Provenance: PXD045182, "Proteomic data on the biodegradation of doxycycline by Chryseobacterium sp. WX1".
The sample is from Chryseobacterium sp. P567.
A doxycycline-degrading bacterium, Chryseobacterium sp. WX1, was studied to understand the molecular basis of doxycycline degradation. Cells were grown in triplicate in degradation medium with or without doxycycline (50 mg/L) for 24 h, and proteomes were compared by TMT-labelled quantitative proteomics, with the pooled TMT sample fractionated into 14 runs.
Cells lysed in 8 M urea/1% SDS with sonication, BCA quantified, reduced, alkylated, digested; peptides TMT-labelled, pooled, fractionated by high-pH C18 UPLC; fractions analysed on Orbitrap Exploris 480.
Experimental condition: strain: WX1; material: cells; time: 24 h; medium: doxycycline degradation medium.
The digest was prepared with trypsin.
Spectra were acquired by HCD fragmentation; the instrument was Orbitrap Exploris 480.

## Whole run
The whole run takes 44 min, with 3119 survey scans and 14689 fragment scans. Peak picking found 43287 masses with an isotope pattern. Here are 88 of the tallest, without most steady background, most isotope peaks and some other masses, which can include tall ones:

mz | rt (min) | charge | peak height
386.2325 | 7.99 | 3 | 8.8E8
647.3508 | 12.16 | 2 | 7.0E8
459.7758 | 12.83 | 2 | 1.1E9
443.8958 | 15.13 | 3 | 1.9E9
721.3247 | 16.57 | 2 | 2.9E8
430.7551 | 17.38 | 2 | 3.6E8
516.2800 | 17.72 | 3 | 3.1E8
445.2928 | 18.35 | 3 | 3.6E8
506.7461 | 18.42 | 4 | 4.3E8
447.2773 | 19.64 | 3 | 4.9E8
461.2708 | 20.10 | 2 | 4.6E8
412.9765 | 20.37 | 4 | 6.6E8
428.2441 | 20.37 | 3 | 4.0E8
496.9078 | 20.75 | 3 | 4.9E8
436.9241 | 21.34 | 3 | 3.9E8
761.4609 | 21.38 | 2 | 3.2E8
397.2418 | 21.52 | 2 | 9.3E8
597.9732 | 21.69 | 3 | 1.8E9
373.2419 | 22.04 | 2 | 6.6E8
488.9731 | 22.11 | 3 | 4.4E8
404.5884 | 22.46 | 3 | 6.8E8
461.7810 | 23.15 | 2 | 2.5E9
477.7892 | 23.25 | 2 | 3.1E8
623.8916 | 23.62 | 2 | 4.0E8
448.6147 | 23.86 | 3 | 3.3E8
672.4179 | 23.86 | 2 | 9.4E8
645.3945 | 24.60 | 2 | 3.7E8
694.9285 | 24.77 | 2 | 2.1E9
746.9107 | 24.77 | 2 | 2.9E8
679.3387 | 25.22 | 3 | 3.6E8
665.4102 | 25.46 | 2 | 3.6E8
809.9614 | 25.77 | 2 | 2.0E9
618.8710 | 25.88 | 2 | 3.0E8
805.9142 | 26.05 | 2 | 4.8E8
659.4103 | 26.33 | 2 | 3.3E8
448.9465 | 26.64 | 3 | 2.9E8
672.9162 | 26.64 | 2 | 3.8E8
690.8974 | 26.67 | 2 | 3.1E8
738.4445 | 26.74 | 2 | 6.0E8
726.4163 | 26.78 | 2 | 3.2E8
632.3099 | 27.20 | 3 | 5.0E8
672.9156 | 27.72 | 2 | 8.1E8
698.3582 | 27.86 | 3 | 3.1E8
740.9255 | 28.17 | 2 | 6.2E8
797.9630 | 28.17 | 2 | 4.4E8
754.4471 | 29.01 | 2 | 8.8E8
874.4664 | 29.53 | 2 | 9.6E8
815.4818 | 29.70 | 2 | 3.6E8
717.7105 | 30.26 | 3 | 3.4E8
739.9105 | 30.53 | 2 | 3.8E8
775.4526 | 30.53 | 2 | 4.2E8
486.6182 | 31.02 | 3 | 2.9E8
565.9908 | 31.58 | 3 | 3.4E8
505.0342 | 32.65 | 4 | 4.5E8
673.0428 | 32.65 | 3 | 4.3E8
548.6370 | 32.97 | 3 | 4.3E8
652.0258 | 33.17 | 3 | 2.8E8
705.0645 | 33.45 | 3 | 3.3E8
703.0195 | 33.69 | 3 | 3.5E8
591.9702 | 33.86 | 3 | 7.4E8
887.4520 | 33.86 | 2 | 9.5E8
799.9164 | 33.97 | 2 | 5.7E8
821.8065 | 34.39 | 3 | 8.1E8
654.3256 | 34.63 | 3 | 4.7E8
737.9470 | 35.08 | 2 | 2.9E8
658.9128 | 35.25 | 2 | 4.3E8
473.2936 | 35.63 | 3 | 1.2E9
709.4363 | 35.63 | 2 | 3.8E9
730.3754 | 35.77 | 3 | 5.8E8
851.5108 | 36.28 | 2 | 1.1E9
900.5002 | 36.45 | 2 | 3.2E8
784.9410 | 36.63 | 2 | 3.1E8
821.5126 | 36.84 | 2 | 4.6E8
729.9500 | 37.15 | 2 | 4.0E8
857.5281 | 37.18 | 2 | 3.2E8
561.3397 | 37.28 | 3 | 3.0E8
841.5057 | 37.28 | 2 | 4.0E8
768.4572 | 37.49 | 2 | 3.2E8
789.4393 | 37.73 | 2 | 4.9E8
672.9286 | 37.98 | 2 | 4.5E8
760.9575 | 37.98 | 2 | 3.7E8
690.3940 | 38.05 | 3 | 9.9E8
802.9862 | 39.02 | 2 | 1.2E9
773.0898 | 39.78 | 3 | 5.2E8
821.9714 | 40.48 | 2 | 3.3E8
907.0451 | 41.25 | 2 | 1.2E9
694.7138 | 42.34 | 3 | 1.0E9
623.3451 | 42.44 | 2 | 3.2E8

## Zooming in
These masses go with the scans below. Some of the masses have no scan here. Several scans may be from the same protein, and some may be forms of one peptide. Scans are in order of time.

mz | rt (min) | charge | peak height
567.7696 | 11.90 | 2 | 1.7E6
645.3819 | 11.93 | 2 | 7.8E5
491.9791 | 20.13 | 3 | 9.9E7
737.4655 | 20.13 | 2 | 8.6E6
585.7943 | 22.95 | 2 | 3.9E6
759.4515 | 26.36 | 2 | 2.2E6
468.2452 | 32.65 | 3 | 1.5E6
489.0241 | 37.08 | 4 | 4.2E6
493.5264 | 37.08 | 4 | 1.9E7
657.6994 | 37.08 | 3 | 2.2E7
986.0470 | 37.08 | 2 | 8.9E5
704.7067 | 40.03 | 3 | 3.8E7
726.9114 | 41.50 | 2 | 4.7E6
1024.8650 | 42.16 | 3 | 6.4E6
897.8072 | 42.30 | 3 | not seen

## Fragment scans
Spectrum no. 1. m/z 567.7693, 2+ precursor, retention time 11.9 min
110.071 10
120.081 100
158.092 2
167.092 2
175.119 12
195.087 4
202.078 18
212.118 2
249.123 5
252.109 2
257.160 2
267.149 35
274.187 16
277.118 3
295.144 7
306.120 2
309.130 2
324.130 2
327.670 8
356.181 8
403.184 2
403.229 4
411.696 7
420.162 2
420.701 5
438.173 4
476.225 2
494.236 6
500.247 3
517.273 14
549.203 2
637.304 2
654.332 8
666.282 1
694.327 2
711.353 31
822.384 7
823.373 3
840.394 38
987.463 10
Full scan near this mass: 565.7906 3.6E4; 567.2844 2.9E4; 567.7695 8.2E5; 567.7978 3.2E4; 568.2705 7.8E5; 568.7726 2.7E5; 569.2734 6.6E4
Possible sequences:
1. FFEGHNEVR, probability 99%
Protein: Thioredoxin family protein (EU348_06585, A0A411DKH4, Chryseobacterium indologenes)
Matched peaks: Imm-H = 110.071, Imm-F = 120.081, y1-NH3+ = 158.092, int GH-CO = 167.092, y1+ = 175.119, int GH = 195.087, int FE-CO = 249.123, int HN = 252.109, y2-NH3+ = 257.160, a2+ = 267.149, y2+ = 274.187, int FE = 277.118, b2+ = 295.144, int EGH-H2O = 306.120, int GHN = 309.130, int EGH = 324.130, y5++ = 327.670, y6++ = 356.181, y3+ = 403.229, y7-H2O++ = 411.696, y7++ = 420.701, int EGHN = 438.173, y8++ = 494.236, y4-NH3+ = 500.247, y4+ = 517.273, y5-NH3+ = 637.304, y5+ = 654.332, y6-NH3+ = 694.327, y6+ = 711.353, y7-H2O+ = 822.384, y7-NH3+ = 823.373, y7+ = 840.394, y8+ = 987.463

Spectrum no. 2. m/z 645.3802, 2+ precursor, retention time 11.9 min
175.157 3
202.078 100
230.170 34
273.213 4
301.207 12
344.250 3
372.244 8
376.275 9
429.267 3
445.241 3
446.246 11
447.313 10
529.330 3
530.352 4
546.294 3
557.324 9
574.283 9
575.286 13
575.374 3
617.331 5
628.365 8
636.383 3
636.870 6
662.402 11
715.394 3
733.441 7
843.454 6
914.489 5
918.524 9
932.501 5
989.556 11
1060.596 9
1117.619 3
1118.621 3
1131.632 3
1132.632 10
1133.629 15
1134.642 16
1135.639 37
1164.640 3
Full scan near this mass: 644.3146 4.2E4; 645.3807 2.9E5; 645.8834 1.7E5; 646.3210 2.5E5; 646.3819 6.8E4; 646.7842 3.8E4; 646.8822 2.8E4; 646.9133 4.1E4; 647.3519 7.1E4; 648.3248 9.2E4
Possible sequences:
1. [+229.1629]-AAGQASQAK[+229.1629], probability 99%
Protein: Biotin/lipoyl-binding protein (EU348_02920, A0A411DIS1, Chryseobacterium indologenes)
Matched peaks: whole tag = 230.170, a1+ = 273.213, b1+ = 301.207, a2+ = 344.250, b2+ = 372.244, y1+ = 376.275, b3+ = 429.267, y2+ = 447.313, a4+ = 529.330, b4+ = 557.324, y3+ = 575.374, b5+ = 628.365, parent-H2O++ = 636.383, parent-NH3++ = 636.870, y4+ = 662.402, b6+ = 715.394, y5+ = 733.441, b7+ = 843.454, b8+ = 914.489, y7+ = 918.524, y8+ = 989.556

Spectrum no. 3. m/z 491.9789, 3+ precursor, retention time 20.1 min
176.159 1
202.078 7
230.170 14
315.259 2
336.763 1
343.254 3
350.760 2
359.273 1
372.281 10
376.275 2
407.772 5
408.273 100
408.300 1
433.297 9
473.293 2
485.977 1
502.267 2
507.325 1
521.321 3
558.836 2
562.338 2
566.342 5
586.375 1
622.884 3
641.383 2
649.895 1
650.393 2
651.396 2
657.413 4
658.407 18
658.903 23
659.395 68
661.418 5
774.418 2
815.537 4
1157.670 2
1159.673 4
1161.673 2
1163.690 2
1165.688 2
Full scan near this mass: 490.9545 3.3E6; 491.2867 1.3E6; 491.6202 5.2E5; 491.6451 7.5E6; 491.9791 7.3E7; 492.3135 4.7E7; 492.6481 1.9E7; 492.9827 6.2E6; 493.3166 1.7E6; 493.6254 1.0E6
Possible sequences:
1. [+229.1629]-IK[+229.1629]DPEGK[+229.1629], probability 99%
Protein: Biotin/lipoyl-binding protein (EU348_02920, A0A411DIS1, Chryseobacterium indologenes)
Matched peaks: whole tag = 230.170, a1+ = 315.259, b1+ = 343.254, b2++ = 350.760, y1+ = 376.275, b3++ = 408.273, y2+ = 433.297, int K[+229.1629]D = 473.293, parent-H2O+++ = 485.977, b5++ = 521.321, y3+ = 562.338, y6++ = 566.342, y4-H2O+ = 641.383, y4+ = 659.395, y5+ = 774.418, b3+ = 815.537

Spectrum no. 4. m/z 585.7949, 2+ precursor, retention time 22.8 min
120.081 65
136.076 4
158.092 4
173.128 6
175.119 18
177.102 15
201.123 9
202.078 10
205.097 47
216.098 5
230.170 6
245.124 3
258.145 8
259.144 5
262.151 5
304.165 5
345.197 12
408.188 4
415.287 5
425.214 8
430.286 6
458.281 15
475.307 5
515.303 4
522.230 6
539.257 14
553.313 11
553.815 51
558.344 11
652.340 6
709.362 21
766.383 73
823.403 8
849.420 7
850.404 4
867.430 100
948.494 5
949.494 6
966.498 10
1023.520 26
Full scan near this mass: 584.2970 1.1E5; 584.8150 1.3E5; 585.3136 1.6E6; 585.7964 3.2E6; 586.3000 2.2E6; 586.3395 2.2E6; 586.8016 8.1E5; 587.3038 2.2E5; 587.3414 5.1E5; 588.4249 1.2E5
Possible sequences:
1. FGVTGGLNYSR, probability 90%
Protein: PorT family protein (EU348_04925, A0A411DJL2, Chryseobacterium indologenes)
Matched peaks: Imm-F = 120.081, Imm-Y = 136.076, y1-NH3+ = 158.092, int VT-CO = 173.128, y1+ = 175.119, a2+ = 177.102, int VT = 201.123, b2+ = 205.097, int TGG = 216.098, y2-NH3+ = 245.124, int GVT = 258.145, y2+ = 262.151, b3+ = 304.165, y3-NH3+ = 408.188, y3+ = 425.214, y4-NH3+ = 522.230, y4+ = 539.257, y5+ = 652.340, y6+ = 709.362, y7+ = 766.383, y8-H2O+ = 849.420, y8-NH3+ = 850.404, y8+ = 867.430, y9-H2O+ = 948.494, y9-H2O+ isotope = 949.494, y9+ = 966.498, y10+ = 1023.520

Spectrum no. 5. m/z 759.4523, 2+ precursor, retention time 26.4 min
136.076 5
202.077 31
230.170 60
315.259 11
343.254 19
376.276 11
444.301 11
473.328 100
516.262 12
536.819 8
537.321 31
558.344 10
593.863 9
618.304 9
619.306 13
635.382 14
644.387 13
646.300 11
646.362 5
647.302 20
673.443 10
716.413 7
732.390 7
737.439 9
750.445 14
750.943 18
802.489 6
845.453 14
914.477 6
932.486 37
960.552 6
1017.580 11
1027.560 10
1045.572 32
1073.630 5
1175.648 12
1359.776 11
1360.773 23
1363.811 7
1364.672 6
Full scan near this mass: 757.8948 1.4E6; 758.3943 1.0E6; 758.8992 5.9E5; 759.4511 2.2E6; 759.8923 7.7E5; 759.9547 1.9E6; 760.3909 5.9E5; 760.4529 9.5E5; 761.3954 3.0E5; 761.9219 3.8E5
Possible sequences:
1. [+229.1629]-LTNGTESIPK[+229.1629], probability 99%
Protein: Thioredoxin family protein (EU348_06585, A0A411DKH4, Chryseobacterium indologenes)
Matched peaks: whole tag = 230.170, a1+ = 315.259, b1+ = 343.254, y1+ = 376.276, b2+ = 444.301, y2+ = 473.328, b3+ = 558.344, y4+ = 673.443, b5+ = 716.413, parent-H2O++ = 750.445, parent-NH3++ = 750.943, y5+ = 802.489, b6+ = 845.453, b7-H2O+ = 914.477, b7+ = 932.486, y7+ = 960.552, a8+ = 1017.580, b8-H2O+ = 1027.560, b8+ = 1045.572, y9+ = 1175.648

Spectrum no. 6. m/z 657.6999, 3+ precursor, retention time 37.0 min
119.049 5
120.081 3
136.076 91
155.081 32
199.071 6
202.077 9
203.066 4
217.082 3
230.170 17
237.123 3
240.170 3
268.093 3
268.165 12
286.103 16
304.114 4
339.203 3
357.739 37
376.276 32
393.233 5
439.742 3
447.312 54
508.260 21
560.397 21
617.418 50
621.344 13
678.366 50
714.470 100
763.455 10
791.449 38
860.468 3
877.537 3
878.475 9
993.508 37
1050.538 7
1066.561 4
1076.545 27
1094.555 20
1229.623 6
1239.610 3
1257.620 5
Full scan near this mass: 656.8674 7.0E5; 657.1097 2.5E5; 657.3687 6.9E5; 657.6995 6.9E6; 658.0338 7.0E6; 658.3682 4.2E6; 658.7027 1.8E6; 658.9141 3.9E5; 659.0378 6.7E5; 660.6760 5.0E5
Possible sequences:
1. [+229.1629]-YDLGLSDTYPGLAK[+229.1629], probability 99%
Protein: PorT family protein (EU348_04925, A0A411DJL2, Chryseobacterium indologenes)
Matched peaks: Imm-Y = 136.076, int PG = 155.081, int DT-H2O = 199.071, int SD = 203.066, int DT = 217.082, whole tag = 230.170, int PGL = 268.165, int SDT-H2O = 286.103, int SDT = 304.114, int PGLA = 339.203, y5++ = 357.739, y1+ = 376.276, b1+ = 393.233, y2+ = 447.312, b2+ = 508.260, y3+ = 560.397, y4+ = 617.418, b3+ = 621.344, b4+ = 678.366, y5+ = 714.470, a5+ = 763.455, b5+ = 791.449, b6-H2O+ = 860.468, y6+ = 877.537, b6+ = 878.475, b7+ = 993.508, a8+ = 1066.561, b8-H2O+ = 1076.545, b8+ = 1094.555, a9+ = 1229.623, b9-H2O+ = 1239.610, b9+ = 1257.620

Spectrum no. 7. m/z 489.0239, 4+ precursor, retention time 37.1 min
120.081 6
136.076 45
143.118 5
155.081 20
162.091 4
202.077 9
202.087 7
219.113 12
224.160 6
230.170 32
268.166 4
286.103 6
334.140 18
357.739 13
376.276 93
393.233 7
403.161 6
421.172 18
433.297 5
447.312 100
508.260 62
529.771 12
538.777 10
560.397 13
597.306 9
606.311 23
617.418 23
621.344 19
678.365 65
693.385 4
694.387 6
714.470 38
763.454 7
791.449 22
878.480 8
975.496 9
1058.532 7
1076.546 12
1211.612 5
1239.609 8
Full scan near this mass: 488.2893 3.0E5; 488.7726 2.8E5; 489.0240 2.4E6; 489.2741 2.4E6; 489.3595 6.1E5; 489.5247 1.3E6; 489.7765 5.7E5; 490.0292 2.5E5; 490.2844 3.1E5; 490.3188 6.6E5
Possible sequences:
1. [+229.1629]-YDLGLSDT[-18.0106]YPGLAK[+229.1629], probability 50%
2. [+229.1629]-YDLGLSD[-18.0106]TYPGLAK[+229.1629], probability 35%
3. [+229.1629]-YDLGLS[-18.0106]DTYPGLAK[+229.1629], probability 5%
Protein: PorT family protein (EU348_04925, A0A411DJL2, Chryseobacterium indologenes)
Matched peaks (first sequence): Imm-Y = 136.076, int PG = 155.081, y2++ = 224.160, whole tag = 230.170, int PGL = 268.166, int SDT[-18.0106] = 286.103, y5++ = 357.739, y1+ = 376.276, b1+ = 393.233, y2+ = 447.312, b2+ = 508.260, y3+ = 560.397, y4+ = 617.418, b3+ = 621.344, b4+ = 678.365, y5+ = 714.470, a5+ = 763.454, b5+ = 791.449, b6+ = 878.480, b7-H2O+ = 975.496, b8-H2O+ = 1058.532, b8+ = 1076.546, a9+ = 1211.612, b9+ = 1239.609

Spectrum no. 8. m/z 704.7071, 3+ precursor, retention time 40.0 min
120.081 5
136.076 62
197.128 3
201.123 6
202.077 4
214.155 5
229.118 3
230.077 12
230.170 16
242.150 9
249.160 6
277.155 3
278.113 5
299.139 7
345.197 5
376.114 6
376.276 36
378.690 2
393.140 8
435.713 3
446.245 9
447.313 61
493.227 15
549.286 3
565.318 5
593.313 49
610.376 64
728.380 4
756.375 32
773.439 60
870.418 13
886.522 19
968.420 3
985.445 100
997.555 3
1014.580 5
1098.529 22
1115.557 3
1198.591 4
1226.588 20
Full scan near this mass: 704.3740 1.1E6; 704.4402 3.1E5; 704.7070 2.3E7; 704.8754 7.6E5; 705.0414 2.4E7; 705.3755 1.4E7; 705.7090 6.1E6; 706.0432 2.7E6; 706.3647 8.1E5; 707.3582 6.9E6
Possible sequences:
1. [+229.1629]-DTFYNDLQIYYAK[+229.1629], probability 99%
Protein: Thioredoxin family protein (EU348_06585, A0A411DKH4, Chryseobacterium indologenes)
Matched peaks: Imm-F = 120.081, Imm-Y = 136.076, int DL-CO = 201.123, int LQ-CO = 214.155, int DL = 229.118, int ND = 230.077, whole tag = 230.170, int LQ = 242.150, int IY-CO = 249.160, int IY = 277.155, int YN = 278.113, b1+ = 345.197, y1+ = 376.276, int YND = 393.140, b2+ = 446.245, y2+ = 447.313, a3+ = 565.318, b3+ = 593.313, y3+ = 610.376, a4+ = 728.380, b4+ = 756.375, y4+ = 773.439, b5+ = 870.418, y5+ = 886.522, b6-NH3+ = 968.420, b6+ = 985.445, y6-NH3+ = 997.555, y6+ = 1014.580, b7+ = 1098.529, a8+ = 1198.591, b8+ = 1226.588

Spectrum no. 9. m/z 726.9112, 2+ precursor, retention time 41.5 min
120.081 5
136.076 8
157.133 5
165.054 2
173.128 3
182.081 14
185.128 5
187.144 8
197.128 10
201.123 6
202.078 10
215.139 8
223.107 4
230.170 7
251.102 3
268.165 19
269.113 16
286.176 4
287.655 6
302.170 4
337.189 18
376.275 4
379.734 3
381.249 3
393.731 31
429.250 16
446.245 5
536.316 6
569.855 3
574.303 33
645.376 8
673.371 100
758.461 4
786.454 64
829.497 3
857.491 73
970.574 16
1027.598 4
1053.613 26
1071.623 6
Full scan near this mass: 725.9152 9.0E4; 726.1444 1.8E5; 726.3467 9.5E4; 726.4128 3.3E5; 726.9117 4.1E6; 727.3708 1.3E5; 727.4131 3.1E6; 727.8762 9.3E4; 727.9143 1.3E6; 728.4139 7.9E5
Possible sequences:
1. [+229.1629]-SEQVIALTLSY, probability 99%
Protein: PorT family protein (EU348_04925, A0A411DJL2, Chryseobacterium indologenes)
Matched peaks: Imm-Y = 136.076, int IA-CO = 157.133, int LS-CO = 173.128, y1+ = 182.081, int IA = 185.128, int LT-CO = 187.144, int LT-H2O = 197.128, int LS = 201.123, int LT = 215.139, whole tag = 230.170, y2-H2O+ = 251.102, int ALT-H2O = 268.165, y2+ = 269.113, int ALT = 286.176, int TLS = 302.170, b2+ = 446.245, b3+ = 574.303, a4+ = 645.376, b4+ = 673.371, a5+ = 758.461, b5+ = 786.454, a6+ = 829.497, b6+ = 857.491, b7+ = 970.574, b8-H2O+ = 1053.613, b8+ = 1071.623

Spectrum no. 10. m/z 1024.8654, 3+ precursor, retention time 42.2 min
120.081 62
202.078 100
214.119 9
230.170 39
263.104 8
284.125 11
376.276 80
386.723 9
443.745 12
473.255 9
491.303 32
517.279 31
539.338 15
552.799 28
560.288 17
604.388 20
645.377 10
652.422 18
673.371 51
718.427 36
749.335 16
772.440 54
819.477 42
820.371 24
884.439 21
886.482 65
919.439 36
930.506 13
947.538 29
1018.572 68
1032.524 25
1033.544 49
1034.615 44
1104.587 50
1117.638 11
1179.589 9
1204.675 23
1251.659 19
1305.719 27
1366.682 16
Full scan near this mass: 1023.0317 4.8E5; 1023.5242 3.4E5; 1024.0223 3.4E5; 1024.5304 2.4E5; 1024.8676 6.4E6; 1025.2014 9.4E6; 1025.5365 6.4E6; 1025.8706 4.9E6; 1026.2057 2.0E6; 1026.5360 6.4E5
Possible sequences:
1. [+229.1629]-NESIVNFAFDSSNLTSVAQTNLDK[+229.1629], probability 99%
Protein: OmpA family protein (EU348_16820, A0A411DQU0, Chryseobacterium indologenes)
Matched peaks: Imm-F = 120.081, int VN = 214.119, whole tag = 230.170, int FD = 263.104, y1+ = 376.276, b2+ = 473.255, y2+ = 491.303, b3+ = 560.288, y3+ = 604.388, a4+ = 645.377, b4+ = 673.371, y4+ = 718.427, b5+ = 772.440, y5+ = 819.477, b6+ = 886.482, y6-NH3+ = 930.506, y6+ = 947.538, y7+ = 1018.572, b7+ = 1033.544, b8+ = 1104.587, y8+ = 1117.638, y9+ = 1204.675, b9+ = 1251.659, y10+ = 1305.719, b10+ = 1366.682

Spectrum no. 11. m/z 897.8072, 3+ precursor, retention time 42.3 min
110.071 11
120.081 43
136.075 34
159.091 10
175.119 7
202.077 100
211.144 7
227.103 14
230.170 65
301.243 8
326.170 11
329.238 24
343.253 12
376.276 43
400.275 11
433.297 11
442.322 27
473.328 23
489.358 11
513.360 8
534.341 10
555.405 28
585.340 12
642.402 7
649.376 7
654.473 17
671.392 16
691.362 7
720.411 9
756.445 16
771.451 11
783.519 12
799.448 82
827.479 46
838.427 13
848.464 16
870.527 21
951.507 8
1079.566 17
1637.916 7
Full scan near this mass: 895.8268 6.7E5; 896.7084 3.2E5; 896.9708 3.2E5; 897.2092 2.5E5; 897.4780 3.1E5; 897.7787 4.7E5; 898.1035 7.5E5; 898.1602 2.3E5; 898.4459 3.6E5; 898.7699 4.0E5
Possible sequences:
1. [+229.1629]-AN[+0.9840]QFFIQPEVLYYGAGETGK[+229.1629], probability 70%
2. [+229.1629]-ANQ[+0.9840]FFIQPEVLYYGAGETGK[+229.1629], probability 20%
Protein: PorT family protein (EU348_04925, A0A411DJL2, Chryseobacterium indologenes)
Matched peaks (first sequence): Imm-F = 120.081, Imm-Y = 136.075, whole tag = 230.170, int PEV = 326.170, y1+ = 376.276, y2+ = 433.297, y3+ = 534.341, b4+ = 691.362, y5+ = 720.411, b5+ = 838.427, y7+ = 848.464, b6+ = 951.507, b7+ = 1079.566

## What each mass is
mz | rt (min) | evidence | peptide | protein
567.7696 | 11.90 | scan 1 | FFEGHNEVR | Thioredoxin family protein (A0A411DKH4)
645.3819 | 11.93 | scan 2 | [+229.1629]-AAGQASQAK[+229.1629] | Biotin/lipoyl-binding protein (A0A411DIS1)
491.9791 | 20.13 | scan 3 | [+229.1629]-IK[+229.1629]DPEGK[+229.1629] | Biotin/lipoyl-binding protein (A0A411DIS1)
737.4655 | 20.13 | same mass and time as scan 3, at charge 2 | [+229.1629]-IK[+229.1629]DPEGK[+229.1629] | Biotin/lipoyl-binding protein (A0A411DIS1)
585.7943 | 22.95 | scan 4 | FGVTGGLNYSR | PorT family protein (A0A411DJL2)
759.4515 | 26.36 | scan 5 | [+229.1629]-LTNGTESIPK[+229.1629] | Thioredoxin family protein (A0A411DKH4)
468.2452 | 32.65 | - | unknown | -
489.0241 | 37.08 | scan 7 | [+229.1629]-YDLGLSDT[-18.0106]YPGLAK[+229.1629] (site uncertain) | PorT family protein (A0A411DJL2)
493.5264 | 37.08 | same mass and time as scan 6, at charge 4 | [+229.1629]-YDLGLSDTYPGLAK[+229.1629] | PorT family protein (A0A411DJL2)
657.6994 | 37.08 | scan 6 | [+229.1629]-YDLGLSDTYPGLAK[+229.1629] | PorT family protein (A0A411DJL2)
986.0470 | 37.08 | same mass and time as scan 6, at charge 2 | [+229.1629]-YDLGLSDTYPGLAK[+229.1629] | PorT family protein (A0A411DJL2)
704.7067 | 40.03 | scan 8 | [+229.1629]-DTFYNDLQIYYAK[+229.1629] | Thioredoxin family protein (A0A411DKH4)
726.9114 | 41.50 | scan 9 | [+229.1629]-SEQVIALTLSY | PorT family protein (A0A411DJL2)
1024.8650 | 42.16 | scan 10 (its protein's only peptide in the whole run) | [+229.1629]-NESIVNFAFDSSNLTSVAQTNLDK[+229.1629] | OmpA family protein (A0A411DQU0) (rests on one peptide)
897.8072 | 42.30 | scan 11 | [+229.1629]-AN[+0.9840]QFFIQPEVLYYGAGETGK[+229.1629] (site uncertain) | PorT family protein (A0A411DJL2)

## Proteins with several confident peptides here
- Scans 1, 5 and 8: 3 peptides of Thioredoxin family protein (EU348_06585, A0A411DKH4, Chryseobacterium indologenes). These scans cover residues 91-99, 114-123 and 161-173 of its 187 residues.
- Scans 2 and 3: 2 peptides of Biotin/lipoyl-binding protein (EU348_02920, A0A411DIS1, Chryseobacterium indologenes). These scans cover residues 25-31 and 176-184 of its 318 residues.
- Scans 4, 6, 7, 9 and 11: 4 peptides of PorT family protein (EU348_04925, A0A411DJL2, Chryseobacterium indologenes). These scans cover residues 27-37, 64-83, 187-200 and 210-220 of its 223 residues.